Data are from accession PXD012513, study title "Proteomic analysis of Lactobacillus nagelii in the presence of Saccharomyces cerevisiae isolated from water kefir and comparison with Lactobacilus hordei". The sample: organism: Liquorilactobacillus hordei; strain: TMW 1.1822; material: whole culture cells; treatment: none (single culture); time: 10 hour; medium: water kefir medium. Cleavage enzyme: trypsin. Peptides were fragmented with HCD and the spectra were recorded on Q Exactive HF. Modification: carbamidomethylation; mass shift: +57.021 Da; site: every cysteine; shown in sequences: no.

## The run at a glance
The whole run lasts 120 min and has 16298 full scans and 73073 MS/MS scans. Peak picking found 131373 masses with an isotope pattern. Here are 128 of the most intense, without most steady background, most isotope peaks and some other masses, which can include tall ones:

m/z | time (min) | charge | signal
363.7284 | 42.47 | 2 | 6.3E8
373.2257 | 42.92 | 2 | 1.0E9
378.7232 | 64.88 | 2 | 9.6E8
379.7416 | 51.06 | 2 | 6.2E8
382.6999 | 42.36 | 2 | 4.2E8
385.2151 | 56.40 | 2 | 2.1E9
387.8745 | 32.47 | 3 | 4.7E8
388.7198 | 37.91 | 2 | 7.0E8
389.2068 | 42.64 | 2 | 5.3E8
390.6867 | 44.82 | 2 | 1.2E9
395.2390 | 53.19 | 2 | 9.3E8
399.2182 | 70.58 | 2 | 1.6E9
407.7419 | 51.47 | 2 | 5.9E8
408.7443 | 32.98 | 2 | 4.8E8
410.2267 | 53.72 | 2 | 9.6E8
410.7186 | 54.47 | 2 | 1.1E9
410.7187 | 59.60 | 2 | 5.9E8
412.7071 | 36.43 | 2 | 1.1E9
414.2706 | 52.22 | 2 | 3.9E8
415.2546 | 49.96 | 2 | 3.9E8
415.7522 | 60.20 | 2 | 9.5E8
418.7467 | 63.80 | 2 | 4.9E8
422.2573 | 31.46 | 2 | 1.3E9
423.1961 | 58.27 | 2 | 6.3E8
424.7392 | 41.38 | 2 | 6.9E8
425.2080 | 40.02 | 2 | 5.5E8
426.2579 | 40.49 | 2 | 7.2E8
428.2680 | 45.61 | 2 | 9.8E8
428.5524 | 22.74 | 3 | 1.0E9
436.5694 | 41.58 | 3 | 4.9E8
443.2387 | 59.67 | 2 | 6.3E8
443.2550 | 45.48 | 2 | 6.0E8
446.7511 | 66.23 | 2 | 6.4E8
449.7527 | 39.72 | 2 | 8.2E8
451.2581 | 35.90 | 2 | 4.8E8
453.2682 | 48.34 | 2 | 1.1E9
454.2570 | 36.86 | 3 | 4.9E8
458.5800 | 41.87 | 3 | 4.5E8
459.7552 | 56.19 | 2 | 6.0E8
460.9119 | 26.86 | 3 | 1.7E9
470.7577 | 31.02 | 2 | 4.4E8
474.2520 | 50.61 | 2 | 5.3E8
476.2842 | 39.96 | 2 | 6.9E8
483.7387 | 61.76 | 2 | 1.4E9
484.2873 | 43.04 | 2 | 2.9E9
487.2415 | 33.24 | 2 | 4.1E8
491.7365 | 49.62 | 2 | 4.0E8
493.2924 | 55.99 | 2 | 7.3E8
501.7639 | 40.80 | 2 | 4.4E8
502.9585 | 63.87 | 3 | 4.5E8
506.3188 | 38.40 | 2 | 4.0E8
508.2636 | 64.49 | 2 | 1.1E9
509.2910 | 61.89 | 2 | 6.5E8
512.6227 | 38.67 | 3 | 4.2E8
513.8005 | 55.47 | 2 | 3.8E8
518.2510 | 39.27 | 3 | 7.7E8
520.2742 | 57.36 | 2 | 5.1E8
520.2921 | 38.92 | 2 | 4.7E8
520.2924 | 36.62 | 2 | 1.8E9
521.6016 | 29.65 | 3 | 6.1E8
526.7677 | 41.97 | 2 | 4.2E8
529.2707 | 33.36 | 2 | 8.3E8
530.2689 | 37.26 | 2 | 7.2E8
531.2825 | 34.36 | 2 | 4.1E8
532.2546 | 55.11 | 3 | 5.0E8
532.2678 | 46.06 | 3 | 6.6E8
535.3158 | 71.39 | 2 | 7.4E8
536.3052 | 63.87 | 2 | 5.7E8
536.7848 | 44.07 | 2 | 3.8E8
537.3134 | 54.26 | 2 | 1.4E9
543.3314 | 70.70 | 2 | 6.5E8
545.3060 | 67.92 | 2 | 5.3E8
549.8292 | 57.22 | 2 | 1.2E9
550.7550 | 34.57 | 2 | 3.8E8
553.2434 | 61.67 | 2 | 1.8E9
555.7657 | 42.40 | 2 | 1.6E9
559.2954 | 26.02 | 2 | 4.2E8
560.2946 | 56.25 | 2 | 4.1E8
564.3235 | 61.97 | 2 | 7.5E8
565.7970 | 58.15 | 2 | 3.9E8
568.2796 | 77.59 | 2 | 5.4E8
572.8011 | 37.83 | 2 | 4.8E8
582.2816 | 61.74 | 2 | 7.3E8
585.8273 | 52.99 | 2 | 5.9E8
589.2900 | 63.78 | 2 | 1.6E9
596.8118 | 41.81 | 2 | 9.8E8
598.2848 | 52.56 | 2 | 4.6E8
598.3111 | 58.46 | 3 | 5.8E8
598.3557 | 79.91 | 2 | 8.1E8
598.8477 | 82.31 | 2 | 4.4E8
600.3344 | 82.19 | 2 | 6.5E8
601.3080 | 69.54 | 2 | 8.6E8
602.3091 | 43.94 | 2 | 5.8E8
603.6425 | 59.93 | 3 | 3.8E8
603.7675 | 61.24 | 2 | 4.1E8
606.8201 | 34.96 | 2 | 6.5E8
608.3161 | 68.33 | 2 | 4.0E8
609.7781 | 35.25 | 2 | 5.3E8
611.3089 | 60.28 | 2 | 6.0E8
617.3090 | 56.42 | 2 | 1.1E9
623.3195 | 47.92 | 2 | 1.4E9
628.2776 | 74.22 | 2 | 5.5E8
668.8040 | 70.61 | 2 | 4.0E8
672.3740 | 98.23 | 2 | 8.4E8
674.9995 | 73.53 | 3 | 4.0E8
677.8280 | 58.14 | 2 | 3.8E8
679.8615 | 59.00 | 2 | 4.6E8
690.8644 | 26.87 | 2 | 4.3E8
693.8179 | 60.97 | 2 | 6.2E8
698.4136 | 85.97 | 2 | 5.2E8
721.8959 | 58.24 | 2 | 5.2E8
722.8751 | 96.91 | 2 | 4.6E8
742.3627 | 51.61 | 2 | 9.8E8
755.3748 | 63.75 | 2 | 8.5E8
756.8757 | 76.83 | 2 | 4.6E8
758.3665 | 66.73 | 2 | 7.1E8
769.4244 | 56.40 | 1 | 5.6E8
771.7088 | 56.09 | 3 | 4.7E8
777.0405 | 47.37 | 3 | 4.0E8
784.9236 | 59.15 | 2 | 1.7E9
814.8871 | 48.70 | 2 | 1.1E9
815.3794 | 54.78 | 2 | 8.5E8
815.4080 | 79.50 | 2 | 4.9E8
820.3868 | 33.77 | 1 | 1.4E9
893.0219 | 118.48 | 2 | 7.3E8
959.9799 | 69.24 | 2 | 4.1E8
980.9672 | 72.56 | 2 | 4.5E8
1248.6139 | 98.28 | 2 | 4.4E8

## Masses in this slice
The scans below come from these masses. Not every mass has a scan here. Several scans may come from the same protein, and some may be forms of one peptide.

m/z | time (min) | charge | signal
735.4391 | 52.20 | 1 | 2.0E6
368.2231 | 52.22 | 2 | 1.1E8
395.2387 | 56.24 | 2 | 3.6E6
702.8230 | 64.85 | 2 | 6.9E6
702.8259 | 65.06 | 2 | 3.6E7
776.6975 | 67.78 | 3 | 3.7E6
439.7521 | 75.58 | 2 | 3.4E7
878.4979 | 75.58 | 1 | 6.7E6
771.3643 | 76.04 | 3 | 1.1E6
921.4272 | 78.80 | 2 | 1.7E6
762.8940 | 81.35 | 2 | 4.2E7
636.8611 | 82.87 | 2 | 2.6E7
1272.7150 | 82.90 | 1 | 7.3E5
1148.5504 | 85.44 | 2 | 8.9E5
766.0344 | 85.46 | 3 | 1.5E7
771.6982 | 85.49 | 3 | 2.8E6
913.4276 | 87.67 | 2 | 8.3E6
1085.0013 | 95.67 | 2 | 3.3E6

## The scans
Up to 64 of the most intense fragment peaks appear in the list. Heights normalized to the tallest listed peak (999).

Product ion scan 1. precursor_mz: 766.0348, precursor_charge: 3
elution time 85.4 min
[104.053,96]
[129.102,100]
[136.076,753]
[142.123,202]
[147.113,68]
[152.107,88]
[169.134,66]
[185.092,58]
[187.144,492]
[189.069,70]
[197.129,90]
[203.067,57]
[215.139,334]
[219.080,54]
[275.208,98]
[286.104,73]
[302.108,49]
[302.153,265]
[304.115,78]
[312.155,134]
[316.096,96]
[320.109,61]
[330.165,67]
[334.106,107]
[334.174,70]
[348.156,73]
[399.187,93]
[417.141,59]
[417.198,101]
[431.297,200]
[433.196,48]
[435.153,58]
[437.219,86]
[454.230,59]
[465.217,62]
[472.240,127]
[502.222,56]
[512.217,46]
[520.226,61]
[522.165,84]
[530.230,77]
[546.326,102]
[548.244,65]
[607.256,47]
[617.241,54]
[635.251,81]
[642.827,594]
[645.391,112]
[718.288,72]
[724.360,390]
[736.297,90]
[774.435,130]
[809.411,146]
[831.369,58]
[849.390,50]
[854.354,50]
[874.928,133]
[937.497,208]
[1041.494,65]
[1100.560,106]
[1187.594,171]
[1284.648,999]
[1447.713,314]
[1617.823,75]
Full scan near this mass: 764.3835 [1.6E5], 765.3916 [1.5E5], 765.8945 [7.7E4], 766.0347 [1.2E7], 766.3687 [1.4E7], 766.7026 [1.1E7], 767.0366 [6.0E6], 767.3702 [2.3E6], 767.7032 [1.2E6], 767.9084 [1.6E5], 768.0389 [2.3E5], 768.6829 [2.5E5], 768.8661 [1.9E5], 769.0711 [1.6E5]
Fragment annotation: 147.11 y(1), 275.21 y(2), 431.30 y(4), 546.33 y(5), 645.39 y(6), 774.44 y(7), 937.50 y(8), 1100.56 y(9), 1187.59 y(10), 1284.65 y(11), 642.83 y(11)^2+, 1447.71 y(12), 724.36 y(12)^2+, 1617.82 y(14), 809.41 y(14)^2+, 874.93 y(15)^2+, 215.14 b(2), 330.17 b(3), 417.20 b(4), 548.24 b(5), 736.30 b(7), 849.39 b(8), 129.10 y(1)-18, 197.13 b(2)-18, 312.16 b(3)-18, 399.19 b(4)-18, 530.23 b(5)-18, 718.29 b(7)-18, 831.37 b(8)-18, 187.14 a(2), 185.09 internal-PS, 189.07 internal-MG, 203.07 internal-DS, 219.08 internal-SM, 286.10 internal-TDS-18, 302.15 internal-MGI, 304.12 internal-TDS, 316.10 internal-DSM-18, 320.11 internal-MMG, 334.11 internal-DSM, 334.17 internal-GIY, 348.16 internal-YPS, 433.20 internal-MMGI, 435.15 internal-TDSM, 465.22 internal-MGIY, 104.05 M immonium, 136.08 Y immonium
Candidates, best first: {"LTDSMMGIYPSYYEVDGVKK": "99%"}
From: Aminopeptidase (BSQ49_00620, A0A3S6QR89, Liquorilactobacillus hordei)

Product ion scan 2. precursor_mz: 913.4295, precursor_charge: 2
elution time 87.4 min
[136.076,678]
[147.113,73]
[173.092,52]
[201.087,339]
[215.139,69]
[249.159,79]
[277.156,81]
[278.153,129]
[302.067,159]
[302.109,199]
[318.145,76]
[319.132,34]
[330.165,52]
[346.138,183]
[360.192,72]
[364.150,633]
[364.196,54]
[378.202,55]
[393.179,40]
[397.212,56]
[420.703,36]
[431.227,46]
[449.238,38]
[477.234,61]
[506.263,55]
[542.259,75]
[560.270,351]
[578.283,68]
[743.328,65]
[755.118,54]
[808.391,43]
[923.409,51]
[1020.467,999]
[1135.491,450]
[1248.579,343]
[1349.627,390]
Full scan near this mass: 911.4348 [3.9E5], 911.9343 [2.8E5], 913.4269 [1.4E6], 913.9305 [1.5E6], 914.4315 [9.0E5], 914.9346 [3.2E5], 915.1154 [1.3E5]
Fragment annotation: 147.11 y(1), 278.15 y(2), 393.18 y(3), 506.26 y(4), 808.39 y(7), 923.41 y(8), 1020.47 y(9), 1135.49 y(10), 1248.58 y(11), 1349.63 y(12), 201.09 b(2), 364.15 b(3), 477.23 b(4), 578.28 b(5), 346.14 b(3)-18, 560.27 b(5)-18, 173.09 a(2), 449.24 a(4), 215.14 internal-LT, 249.16 internal-YL-28, 277.16 internal-YL, 330.17 internal-TLD, 360.19 internal-YLT-18, 378.20 internal-YLT, 136.08 Y immonium
Candidates, best first: {"EAYLTLDPDNTSLDMK": "99%"}
From: Aminopeptidase (BSQ49_00620, A0A3S6QR89, Liquorilactobacillus hordei)

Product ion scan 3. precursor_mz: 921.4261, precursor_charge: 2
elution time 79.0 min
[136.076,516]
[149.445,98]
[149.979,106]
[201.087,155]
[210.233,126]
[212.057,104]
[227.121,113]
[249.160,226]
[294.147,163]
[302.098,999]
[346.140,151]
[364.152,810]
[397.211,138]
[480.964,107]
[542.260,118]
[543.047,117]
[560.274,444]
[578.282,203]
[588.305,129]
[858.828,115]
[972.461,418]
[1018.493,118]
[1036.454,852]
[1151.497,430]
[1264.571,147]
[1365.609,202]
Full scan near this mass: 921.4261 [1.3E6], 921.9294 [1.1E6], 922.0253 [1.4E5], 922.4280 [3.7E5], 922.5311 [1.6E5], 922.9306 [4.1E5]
Against scan 2, this peptide measures about 15.99 Da heavier. Shared peaks include scan 2's b(2), b(3) and b(5). Shifted by that mass: scan 2's y(2) to 294.15, y(9) to 1036.45, y(10) to 1151.50, y(11) to 1264.57, y(12) to 1365.61.
Fragment annotation: 294.15 y(2), 1036.45 y(9), 1151.50 y(10), 1264.57 y(11), 1365.61 y(12), 201.09 b(2), 364.15 b(3), 578.28 b(5), 972.46 y(9)-64, 346.14 b(3)-18, 560.27 b(5)-18, 136.08 Y immonium
Candidates, best first: {"EAYLTLDPDNTSLDM(ox)K": "90%"}
From: Aminopeptidase (BSQ49_00620, A0A3S6QR89, Liquorilactobacillus hordei)

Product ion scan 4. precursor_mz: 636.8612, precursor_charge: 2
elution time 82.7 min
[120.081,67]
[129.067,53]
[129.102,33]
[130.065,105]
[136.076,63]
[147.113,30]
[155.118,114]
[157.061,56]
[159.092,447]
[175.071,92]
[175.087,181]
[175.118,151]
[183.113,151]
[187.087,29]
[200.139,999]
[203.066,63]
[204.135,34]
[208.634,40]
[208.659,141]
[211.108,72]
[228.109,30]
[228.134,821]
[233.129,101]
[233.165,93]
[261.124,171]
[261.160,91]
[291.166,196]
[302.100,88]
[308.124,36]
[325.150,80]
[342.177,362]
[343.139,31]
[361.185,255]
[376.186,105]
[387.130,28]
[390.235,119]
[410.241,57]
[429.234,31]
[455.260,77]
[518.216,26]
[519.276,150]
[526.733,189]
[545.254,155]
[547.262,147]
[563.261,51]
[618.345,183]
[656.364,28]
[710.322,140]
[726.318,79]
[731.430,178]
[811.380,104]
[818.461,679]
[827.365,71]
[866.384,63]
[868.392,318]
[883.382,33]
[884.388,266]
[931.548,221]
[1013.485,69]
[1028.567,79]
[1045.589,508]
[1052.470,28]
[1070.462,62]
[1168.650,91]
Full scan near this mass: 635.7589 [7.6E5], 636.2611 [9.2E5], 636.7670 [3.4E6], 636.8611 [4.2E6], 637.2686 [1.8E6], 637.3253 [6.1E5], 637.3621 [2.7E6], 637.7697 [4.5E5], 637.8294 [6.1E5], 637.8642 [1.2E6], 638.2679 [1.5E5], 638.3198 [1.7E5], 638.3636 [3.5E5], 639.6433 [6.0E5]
Fragment annotation: 147.11 y(1), 204.14 y(2), 291.17 y(3), 390.24 y(4), 519.28 y(5), 618.35 y(6), 731.43 y(7), 818.46 y(8), 931.55 y(9), 1045.59 y(10), 228.13 b(2), 342.18 b(3), 455.26 b(4), 129.10 y(1)-18, 1028.57 y(10)-17, 211.11 b(2)-17, 325.15 b(3)-17, 200.14 a(2), 429.23 internal-SLVE
Candidates, best first: {"NLNISLVEVSGK": "99%"}
From: Aminopeptidase (BSQ49_00620, A0A3S6QR89, Liquorilactobacillus hordei)

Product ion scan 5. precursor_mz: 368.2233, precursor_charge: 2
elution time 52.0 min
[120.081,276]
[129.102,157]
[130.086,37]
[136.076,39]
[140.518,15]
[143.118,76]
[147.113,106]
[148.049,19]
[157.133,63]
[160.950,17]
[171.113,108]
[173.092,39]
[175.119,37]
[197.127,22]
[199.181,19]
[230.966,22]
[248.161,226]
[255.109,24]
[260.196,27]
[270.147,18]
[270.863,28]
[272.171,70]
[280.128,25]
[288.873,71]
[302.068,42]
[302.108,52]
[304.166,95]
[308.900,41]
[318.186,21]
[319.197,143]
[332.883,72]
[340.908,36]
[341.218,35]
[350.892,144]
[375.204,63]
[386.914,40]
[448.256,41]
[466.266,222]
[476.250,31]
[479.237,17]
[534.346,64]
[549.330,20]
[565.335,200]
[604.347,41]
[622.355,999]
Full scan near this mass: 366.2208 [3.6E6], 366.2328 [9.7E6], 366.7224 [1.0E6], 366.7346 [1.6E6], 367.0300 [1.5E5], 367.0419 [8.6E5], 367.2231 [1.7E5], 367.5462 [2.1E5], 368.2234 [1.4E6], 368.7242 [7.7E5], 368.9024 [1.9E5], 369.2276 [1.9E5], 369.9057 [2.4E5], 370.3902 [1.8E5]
Fragment annotation: 147.11 y(1), 248.16 y(2), 319.20 y(3), 466.27 y(4), 565.34 y(5), 622.36 y(6), 171.11 b(2), 129.10 y(1)-18, 130.09 y(1)-17, 448.26 y(4)-18, 604.35 y(6)-18, 143.12 a(2), 173.09 internal-AT, 304.17 internal-GVF, 375.20 internal-GVFA, 120.08 F immonium
Candidates, best first: {"IGVFATK": "99%"}
From: Aminopeptidase (BSQ49_00620, A0A3S6QR89, Liquorilactobacillus hordei)

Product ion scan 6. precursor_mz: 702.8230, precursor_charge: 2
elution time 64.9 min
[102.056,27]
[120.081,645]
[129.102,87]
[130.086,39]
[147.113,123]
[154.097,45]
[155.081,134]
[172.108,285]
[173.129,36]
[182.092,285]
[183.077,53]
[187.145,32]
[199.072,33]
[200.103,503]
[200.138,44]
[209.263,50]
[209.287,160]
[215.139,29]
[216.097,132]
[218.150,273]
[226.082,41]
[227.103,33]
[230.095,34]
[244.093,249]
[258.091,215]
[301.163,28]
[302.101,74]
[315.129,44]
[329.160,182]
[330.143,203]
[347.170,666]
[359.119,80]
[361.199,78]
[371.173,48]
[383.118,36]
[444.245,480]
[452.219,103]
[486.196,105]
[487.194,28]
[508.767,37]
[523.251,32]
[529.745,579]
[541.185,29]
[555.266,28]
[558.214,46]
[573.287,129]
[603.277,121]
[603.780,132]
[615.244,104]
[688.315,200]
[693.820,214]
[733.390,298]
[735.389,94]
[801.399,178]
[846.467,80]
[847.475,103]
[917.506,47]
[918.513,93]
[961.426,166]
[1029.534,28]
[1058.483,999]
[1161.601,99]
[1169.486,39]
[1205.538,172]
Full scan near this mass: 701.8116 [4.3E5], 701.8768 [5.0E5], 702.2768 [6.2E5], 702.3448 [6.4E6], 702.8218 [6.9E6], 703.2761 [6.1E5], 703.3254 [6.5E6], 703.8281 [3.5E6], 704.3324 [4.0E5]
Fragment annotation: 147.11 y(1), 218.15 y(2), 444.25 y(4), 573.29 y(5), 688.32 y(6), 801.40 y(7), 1058.48 y(9), 529.75 y(9)^2+, 603.28 y(10)^2+, 200.10 b(2), 347.17 b(3), 129.10 y(1)-18, 130.09 y(1)-17, 200.14 y(2)-18, 182.09 b(2)-18, 183.08 b(2)-17, 329.16 b(3)-18, 330.14 b(3)-17, 1169.49 b(10)-18, 172.11 a(2), 693.82 precursor-18^2+, 227.10 internal-EP, 230.10 internal-PC-28, 258.09 internal-PC, 371.17 internal-PCI, 615.24 internal-PCIDE, 102.06 E immonium, 120.08 F immonium, 603.78 y(10)^2+ isotope
Candidates, best first: {"QAFPCIDEPEAK": "99%"}
From: Aminopeptidase (BSQ49_00620, A0A3S6QR89, Liquorilactobacillus hordei)
Probably co-isolated: NEDQALPIASMSK, 2+, precursor 702.34. Ions: 244.09 b(2), 359.12 b(3), 452.22 y(4), 523.25 y(5), 558.21 b(5), 733.39 y(7), 917.51 y(9)

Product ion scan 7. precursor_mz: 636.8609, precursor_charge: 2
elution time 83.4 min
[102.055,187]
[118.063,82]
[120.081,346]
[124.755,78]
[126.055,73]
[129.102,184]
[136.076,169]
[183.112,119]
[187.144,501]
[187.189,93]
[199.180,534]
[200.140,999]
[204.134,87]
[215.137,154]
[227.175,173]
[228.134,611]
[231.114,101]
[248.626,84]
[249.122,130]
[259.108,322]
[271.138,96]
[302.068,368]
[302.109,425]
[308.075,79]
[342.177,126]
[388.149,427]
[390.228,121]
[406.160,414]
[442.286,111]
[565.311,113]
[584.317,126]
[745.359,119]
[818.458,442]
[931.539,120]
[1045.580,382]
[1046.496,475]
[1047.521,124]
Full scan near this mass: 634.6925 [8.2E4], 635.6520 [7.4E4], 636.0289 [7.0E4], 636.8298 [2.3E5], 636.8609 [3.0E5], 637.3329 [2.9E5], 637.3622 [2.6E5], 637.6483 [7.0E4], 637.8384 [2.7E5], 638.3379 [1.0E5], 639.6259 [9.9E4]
Same precursor as scan 4. Recurring here: scan 4's b(2), b(3), y(2), y(4), y(8), y(9) and y(10).
Fragment annotation: 204.13 y(2), 390.23 y(4), 818.46 y(8), 931.54 y(9), 1045.58 y(10), 228.13 b(2), 342.18 b(3), 129.10 y(1)-18, 200.14 a(2), 102.06 E immonium
Candidates, best first: {"NLNISLVEVSGK": "90%"}
From: Aminopeptidase (BSQ49_00620, A0A3S6QR89, Liquorilactobacillus hordei)

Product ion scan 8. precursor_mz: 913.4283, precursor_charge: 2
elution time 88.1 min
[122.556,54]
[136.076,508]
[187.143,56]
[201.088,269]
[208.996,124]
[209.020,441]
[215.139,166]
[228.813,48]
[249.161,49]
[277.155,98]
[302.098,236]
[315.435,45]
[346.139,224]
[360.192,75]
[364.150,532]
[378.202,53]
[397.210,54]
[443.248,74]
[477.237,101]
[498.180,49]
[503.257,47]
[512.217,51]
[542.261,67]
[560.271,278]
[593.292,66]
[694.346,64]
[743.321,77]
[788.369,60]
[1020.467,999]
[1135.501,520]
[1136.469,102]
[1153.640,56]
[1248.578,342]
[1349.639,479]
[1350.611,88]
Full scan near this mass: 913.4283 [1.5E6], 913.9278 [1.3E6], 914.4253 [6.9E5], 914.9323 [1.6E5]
Same precursor as scan 2. Recurring here: that scan's b(2), b(3), b(4), y(9), y(10), y(11) and y(12).
Fragment annotation: 593.29 y(5), 694.35 y(6), 1020.47 y(9), 1135.50 y(10), 1248.58 y(11), 1349.64 y(12), 201.09 b(2), 364.15 b(3), 477.24 b(4), 346.14 b(3)-18, 560.27 b(5)-18, 187.14 internal-LT-28, 215.14 internal-LT, 249.16 internal-YL-28, 277.16 internal-YL, 360.19 internal-YLT-18, 378.20 internal-YLT, 443.25 internal-LTLD, 136.08 Y immonium
Candidates, best first: {"EAYLTLDPDNTSLDMK": "99%"}
From: Aminopeptidase (BSQ49_00620, A0A3S6QR89, Liquorilactobacillus hordei)

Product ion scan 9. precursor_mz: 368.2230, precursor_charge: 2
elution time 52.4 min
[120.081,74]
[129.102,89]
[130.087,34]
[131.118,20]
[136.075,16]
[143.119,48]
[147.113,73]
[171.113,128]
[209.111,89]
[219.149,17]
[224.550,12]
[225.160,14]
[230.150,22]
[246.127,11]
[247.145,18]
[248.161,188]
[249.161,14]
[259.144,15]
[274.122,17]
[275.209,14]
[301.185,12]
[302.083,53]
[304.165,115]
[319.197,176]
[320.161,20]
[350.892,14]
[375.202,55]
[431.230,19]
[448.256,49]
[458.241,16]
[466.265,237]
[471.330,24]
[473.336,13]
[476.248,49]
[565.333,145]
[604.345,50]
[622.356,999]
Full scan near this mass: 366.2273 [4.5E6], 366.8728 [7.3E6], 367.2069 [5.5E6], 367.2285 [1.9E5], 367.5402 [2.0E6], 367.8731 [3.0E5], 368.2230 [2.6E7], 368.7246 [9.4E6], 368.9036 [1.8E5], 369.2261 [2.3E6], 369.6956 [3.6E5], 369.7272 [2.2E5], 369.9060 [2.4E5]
The same precursor as scan 5 and at about the same time. Shared peaks include scan 5's b(2), y(1), y(2), y(3), y(4), y(5) and y(6).
Fragment annotation: 147.11 y(1), 248.16 y(2), 319.20 y(3), 466.27 y(4), 565.33 y(5), 622.36 y(6), 171.11 b(2), 129.10 y(1)-18, 130.09 y(1)-17, 230.15 y(2)-18, 301.19 y(3)-18, 448.26 y(4)-18, 604.35 y(6)-18, 143.12 a(2), 219.15 internal-VF-28, 247.15 internal-VF, 304.17 internal-GVF, 320.16 internal-FAT, 375.20 internal-GVFA, 120.08 F immonium
Candidates, best first: {"IGVFATK": "99%"}
From: Aminopeptidase (BSQ49_00620, A0A3S6QR89, Liquorilactobacillus hordei)

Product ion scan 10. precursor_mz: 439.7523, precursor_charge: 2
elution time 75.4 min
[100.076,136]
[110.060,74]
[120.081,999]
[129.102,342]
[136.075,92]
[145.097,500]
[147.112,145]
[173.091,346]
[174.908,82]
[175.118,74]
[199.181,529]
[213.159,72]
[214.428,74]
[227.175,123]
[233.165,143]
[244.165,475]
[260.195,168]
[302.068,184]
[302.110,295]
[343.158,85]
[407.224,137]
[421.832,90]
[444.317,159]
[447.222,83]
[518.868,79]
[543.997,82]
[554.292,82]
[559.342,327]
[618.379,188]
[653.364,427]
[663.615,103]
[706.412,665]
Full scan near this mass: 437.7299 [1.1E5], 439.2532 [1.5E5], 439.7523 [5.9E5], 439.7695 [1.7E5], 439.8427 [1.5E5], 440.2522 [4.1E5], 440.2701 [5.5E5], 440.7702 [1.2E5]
Fragment annotation: 147.11 y(1), 260.20 y(2), 444.32 y(4), 559.34 y(5), 706.41 y(6), 173.09 b(2), 129.10 y(1)-18, 145.10 a(2), 447.22 internal-FDLA, 120.08 F immonium
Candidates, best first: {"ATFDLALK": "99%"}
From: Aminopeptidase (BSQ49_00620, A0A3S6QR89, Liquorilactobacillus hordei)

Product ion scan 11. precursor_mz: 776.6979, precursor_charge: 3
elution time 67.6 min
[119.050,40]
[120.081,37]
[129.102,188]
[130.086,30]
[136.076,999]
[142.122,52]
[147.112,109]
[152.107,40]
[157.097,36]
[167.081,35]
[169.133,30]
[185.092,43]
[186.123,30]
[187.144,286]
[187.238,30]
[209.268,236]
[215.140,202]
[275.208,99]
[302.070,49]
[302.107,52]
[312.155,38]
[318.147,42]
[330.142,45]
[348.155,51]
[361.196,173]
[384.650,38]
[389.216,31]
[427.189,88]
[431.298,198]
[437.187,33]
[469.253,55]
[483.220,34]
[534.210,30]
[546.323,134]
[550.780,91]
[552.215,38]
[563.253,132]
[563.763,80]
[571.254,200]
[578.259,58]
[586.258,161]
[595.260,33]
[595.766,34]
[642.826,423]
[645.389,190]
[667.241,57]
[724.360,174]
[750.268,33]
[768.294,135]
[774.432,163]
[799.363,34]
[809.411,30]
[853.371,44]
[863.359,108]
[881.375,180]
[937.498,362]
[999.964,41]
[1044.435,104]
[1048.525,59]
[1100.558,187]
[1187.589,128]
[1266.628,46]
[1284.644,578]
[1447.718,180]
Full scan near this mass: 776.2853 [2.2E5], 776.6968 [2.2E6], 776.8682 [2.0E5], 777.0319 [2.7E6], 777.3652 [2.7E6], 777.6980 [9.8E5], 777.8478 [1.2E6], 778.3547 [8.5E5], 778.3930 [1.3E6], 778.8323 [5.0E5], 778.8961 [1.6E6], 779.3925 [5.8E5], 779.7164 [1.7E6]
Compared with scan 1, the neutral mass is about 31.99 Da heavier. Shared peaks include scan 1's y(8), y(9), y(10), y(11), y(11)^2+, y(12), y(12)^2+ and y(14)^2+. Moved by the same mass: scan 1's b(7) to 768.29, b(8) to 881.38.
Fragment annotation: 147.11 y(1), 275.21 y(2), 431.30 y(4), 546.32 y(5), 645.39 y(6), 774.43 y(7), 937.50 y(8), 469.25 y(8)^2+, 1100.56 y(9), 550.78 y(9)^2+, 1187.59 y(10), 1284.64 y(11), 642.83 y(11)^2+, 1447.72 y(12), 724.36 y(12)^2+, 809.41 y(14)^2+, 999.96 y(17)^2+, 215.14 b(2), 768.29 b(7), 881.38 b(8), 1044.44 b(9), 129.10 y(1)-18, 130.09 y(1)-17, 1266.63 y(11)-18, 312.16 b(3)-18, 863.36 b(8)-18, 187.14 a(2), 157.10 internal-GV, 167.08 internal-PS-18, 185.09 internal-PS, 318.15 internal-M(ox)GI, 330.14 internal-YPS-18, 348.16 internal-YPS, 136.08 Y immonium
Candidates, best first: {"LTDSM(ox)M(ox)GIYPSYYEVDGVKK": "99%"}
From: Aminopeptidase (BSQ49_00620, A0A3S6QR89, Liquorilactobacillus hordei)

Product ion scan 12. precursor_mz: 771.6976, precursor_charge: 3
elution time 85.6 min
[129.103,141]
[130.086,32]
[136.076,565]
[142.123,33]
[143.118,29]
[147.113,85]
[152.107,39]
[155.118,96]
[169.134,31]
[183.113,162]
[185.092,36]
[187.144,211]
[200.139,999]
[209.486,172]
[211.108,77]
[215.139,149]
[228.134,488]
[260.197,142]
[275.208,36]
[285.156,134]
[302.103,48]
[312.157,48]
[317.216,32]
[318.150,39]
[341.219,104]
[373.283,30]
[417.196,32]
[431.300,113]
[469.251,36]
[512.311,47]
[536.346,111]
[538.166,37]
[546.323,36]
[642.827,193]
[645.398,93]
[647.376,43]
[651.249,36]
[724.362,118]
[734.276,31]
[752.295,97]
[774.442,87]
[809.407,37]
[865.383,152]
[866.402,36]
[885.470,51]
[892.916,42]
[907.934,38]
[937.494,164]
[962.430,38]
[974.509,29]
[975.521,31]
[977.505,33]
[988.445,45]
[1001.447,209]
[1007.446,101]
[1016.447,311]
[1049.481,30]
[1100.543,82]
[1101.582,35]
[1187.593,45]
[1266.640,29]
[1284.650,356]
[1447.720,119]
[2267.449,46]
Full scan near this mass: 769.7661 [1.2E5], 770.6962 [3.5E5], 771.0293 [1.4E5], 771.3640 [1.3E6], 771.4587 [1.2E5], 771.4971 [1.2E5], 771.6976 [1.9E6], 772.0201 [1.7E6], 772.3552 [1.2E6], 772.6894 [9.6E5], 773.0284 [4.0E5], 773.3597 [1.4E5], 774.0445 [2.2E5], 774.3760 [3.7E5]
Fragment annotation: 147.11 y(1), 275.21 y(2), 431.30 y(4), 546.32 y(5), 645.40 y(6), 774.44 y(7), 937.49 y(8), 469.25 y(8)^2+, 1100.54 y(9), 1187.59 y(10), 1284.65 y(11), 642.83 y(11)^2+, 1447.72 y(12), 724.36 y(12)^2+, 809.41 y(14)^2+, 1049.48 y(18)^2+, 215.14 b(2), 417.20 b(4), 752.30 b(7), 865.38 b(8), 129.10 y(1)-18, 130.09 y(1)-17, 1266.64 y(11)-18, 866.40 y(15)-17^2+, 312.16 b(3)-18, 734.28 b(7)-18, 187.14 a(2), 185.09 internal-PS, 136.08 Y immonium
Candidates, best first: {"LTDSM(ox)MGIYPSYYEVDGVKK at M+1": "50%", "LTDSMM(ox)GIYPSYYEVDGVKK at M+1": "45%"}
Too few site-determining ions to place the modification firmly.
From: Aminopeptidase (BSQ49_00620, A0A3S6QR89, Liquorilactobacillus hordei)

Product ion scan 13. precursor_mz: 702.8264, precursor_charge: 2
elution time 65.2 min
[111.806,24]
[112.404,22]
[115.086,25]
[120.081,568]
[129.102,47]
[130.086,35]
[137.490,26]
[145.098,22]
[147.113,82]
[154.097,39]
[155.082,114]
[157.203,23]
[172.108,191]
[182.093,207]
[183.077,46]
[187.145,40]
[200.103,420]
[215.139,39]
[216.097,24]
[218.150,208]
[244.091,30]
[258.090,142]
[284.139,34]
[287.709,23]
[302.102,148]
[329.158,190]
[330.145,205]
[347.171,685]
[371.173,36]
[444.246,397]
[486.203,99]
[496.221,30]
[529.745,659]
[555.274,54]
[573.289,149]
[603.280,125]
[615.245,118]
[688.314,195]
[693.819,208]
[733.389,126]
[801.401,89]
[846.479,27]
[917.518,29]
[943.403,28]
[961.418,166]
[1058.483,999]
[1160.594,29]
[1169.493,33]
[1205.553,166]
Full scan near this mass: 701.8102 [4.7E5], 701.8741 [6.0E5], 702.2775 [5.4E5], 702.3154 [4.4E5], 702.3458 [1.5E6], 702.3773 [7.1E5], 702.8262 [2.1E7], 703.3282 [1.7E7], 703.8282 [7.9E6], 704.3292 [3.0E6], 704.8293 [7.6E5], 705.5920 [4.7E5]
The same precursor as scan 6 and at about the same time. Recurring here: that scan's y(2), y(4), y(5), y(6), y(7), y(9), y(9)^2+ and y(10)^2+.
Fragment annotation: 147.11 y(1), 218.15 y(2), 444.25 y(4), 573.29 y(5), 688.31 y(6), 801.40 y(7), 1058.48 y(9), 529.75 y(9)^2+, 1205.55 y(10), 603.28 y(10)^2+, 200.10 b(2), 347.17 b(3), 961.42 b(8), 129.10 y(1)-18, 130.09 y(1)-17, 555.27 y(5)-18, 182.09 b(2)-18, 183.08 b(2)-17, 329.16 b(3)-18, 330.15 b(3)-17, 943.40 b(8)-18, 1169.49 b(10)-18, 172.11 a(2), 693.82 precursor-18^2+, 258.09 internal-PC, 371.17 internal-PCI, 486.20 internal-PCID, 615.25 internal-PCIDE, 120.08 F immonium
Candidates, best first: {"QAFPCIDEPEAK": "99%"}
From: Aminopeptidase (BSQ49_00620, A0A3S6QR89, Liquorilactobacillus hordei)
Probably co-isolated: NEDQALPIASMSK, 2+, precursor 702.34. Ions: 244.09 b(2), 733.39 y(7), 846.48 y(8), 917.52 y(9), 1160.59 y(11)

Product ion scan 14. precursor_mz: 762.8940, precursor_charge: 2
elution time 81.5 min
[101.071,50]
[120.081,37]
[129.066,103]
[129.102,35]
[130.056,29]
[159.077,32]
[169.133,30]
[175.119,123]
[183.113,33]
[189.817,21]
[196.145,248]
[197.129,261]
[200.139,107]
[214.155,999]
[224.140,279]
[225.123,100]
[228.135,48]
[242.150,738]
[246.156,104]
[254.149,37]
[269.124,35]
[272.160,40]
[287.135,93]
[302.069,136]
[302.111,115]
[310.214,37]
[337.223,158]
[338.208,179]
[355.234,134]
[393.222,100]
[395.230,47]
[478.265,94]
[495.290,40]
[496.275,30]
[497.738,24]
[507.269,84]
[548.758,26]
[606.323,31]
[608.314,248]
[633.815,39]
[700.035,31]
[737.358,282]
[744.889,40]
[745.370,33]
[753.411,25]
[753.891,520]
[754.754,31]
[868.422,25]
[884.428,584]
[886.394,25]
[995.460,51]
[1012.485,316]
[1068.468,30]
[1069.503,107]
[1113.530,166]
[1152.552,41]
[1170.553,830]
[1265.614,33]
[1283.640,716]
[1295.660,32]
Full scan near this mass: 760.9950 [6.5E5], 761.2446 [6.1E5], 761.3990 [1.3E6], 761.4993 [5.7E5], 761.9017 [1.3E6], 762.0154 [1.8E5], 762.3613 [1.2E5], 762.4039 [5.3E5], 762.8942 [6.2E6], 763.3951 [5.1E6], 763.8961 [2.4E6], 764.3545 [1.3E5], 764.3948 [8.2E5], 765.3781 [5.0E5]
Fragment annotation: 175.12 y(1), 246.16 y(2), 393.22 y(3), 507.27 y(4), 608.31 y(5), 737.36 y(6), 884.43 y(7), 1012.49 y(8), 1113.53 y(9), 1170.55 y(10), 1283.64 y(11), 242.15 b(2), 355.23 b(3), 995.46 y(8)-17, 497.74 y(8)-18^2+, 548.76 y(9)-17^2+, 1152.55 y(10)-18, 633.82 y(11)-17^2+, 224.14 b(2)-18, 225.12 b(2)-17, 337.22 b(3)-18, 338.21 b(3)-17, 395.23 b(4)-17, 495.29 b(5)-18, 496.28 b(5)-17, 101.07 a(1), 214.16 a(2), 753.89 precursor-18^2+, 159.08 internal-GT, 254.15 internal-IGT-18, 269.12 internal-GTQ-18, 272.16 internal-IGT, 287.14 internal-GTQ, 120.08 F immonium
Candidates, best first: {"QIIGTQFETNFAR": "80%", "QLIGTQFETNFAR": "20%"}
These differ only by I and L, which have the same mass.
From: Aminopeptidase (BSQ49_00620, A0A3S6QR89, Liquorilactobacillus hordei)

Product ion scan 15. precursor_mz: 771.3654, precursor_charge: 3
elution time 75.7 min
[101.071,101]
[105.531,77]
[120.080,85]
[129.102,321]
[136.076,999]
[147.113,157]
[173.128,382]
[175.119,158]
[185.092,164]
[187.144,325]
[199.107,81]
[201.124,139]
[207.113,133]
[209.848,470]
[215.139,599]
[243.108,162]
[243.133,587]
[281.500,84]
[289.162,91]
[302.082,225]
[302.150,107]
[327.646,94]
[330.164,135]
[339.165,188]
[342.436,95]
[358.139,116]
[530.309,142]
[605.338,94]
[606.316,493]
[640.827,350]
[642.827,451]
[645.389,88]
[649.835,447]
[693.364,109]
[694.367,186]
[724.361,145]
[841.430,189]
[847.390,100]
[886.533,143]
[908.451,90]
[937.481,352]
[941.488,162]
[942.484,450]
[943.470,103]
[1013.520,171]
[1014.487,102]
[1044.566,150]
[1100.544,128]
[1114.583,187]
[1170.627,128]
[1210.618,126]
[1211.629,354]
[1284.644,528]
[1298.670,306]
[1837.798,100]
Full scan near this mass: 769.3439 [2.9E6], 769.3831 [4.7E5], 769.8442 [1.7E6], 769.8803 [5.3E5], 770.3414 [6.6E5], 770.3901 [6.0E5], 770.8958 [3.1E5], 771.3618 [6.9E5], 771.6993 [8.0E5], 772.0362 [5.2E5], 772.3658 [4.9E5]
Fragment annotation: 147.11 y(1), 645.39 y(6), 937.48 y(8), 1100.54 y(9), 1284.64 y(11), 642.83 y(11)^2+, 724.36 y(12)^2+, 215.14 b(2), 330.16 b(3), 129.10 y(1)-18, 187.14 a(2), 302.15 internal-MGI, 136.08 Y immonium
Candidates, best first: {"LTDSM(ox)MGIYPSYYEVDGVKK": "45%", "LTDSMM(ox)GIYPSYYEVDGVKK": "45%"}
Too few site-determining ions to place the modification firmly.
From: Aminopeptidase (BSQ49_00620, A0A3S6QR89, Liquorilactobacillus hordei)

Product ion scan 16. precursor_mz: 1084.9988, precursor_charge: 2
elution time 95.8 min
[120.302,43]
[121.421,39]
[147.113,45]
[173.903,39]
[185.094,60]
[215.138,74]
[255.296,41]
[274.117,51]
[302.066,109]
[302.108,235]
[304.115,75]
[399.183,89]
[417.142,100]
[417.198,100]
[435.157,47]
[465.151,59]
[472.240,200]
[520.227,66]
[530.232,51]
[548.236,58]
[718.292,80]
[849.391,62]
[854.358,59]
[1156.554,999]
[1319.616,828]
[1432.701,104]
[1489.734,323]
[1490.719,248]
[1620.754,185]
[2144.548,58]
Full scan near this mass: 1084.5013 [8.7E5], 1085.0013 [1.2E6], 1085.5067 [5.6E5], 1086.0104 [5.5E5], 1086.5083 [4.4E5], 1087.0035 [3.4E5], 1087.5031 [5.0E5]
Fragment annotation: 147.11 y(1), 1156.55 y(10), 1319.62 y(11), 1432.70 y(12), 1489.73 y(13), 1620.75 y(14), 215.14 b(2), 417.20 b(4), 548.24 b(5), 849.39 b(8), 399.18 b(4)-18, 530.23 b(5)-18, 718.29 b(7)-18, 185.09 internal-PS, 304.12 internal-TDS, 435.16 internal-TDSM, 465.15 internal-DSMM
Candidates, best first: {"LTDSMMGIYPSYYEVDGVK at M+1": "90%"}
From: Aminopeptidase (BSQ49_00620, A0A3S6QR89, Liquorilactobacillus hordei)

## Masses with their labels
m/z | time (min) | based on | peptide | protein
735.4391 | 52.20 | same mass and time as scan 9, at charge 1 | IGVFATK | Aminopeptidase (A0A3S6QR89)
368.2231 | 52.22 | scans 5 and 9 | IGVFATK | Aminopeptidase (A0A3S6QR89)
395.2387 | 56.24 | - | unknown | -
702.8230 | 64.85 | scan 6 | QAFPCIDEPEAK | Aminopeptidase (A0A3S6QR89)
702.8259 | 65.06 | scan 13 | QAFPCIDEPEAK | Aminopeptidase (A0A3S6QR89)
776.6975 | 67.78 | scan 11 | LTDSM(ox)M(ox)GIYPSYYEVDGVKK | Aminopeptidase (A0A3S6QR89)
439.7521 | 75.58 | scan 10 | ATFDLALK | Aminopeptidase (A0A3S6QR89)
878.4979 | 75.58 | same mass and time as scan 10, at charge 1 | ATFDLALK | Aminopeptidase (A0A3S6QR89)
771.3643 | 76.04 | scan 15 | LTDSM(ox)MGIYPSYYEVDGVKK (site uncertain) | Aminopeptidase (A0A3S6QR89)
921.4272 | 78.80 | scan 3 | EAYLTLDPDNTSLDM(ox)K | Aminopeptidase (A0A3S6QR89)
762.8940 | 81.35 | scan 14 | QIIGTQFETNFAR (I or L uncertain) | Aminopeptidase (A0A3S6QR89)
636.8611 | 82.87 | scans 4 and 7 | NLNISLVEVSGK | Aminopeptidase (A0A3S6QR89)
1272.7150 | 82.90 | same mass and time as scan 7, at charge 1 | NLNISLVEVSGK | Aminopeptidase (A0A3S6QR89)
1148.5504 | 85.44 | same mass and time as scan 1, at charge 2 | LTDSMMGIYPSYYEVDGVKK | Aminopeptidase (A0A3S6QR89)
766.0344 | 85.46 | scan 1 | LTDSMMGIYPSYYEVDGVKK | Aminopeptidase (A0A3S6QR89)
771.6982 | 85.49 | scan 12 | LTDSM(ox)MGIYPSYYEVDGVKK at M+1 (site uncertain) | Aminopeptidase (A0A3S6QR89)
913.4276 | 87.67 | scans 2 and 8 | EAYLTLDPDNTSLDMK | Aminopeptidase (A0A3S6QR89)
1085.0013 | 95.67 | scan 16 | LTDSMMGIYPSYYEVDGVK at M+1 | Aminopeptidase (A0A3S6QR89)

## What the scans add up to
- Scans 1, 2, 3, 4, 5, 6, 7, 8, 9, 10, 11, 12, 13, 14, 15 and 16: 8 peptides of Aminopeptidase (BSQ49_00620, A0A3S6QR89, Liquorilactobacillus hordei). These scans cover residues 50-61, 94-146, 202-208 and 265-280 of its 843 residues.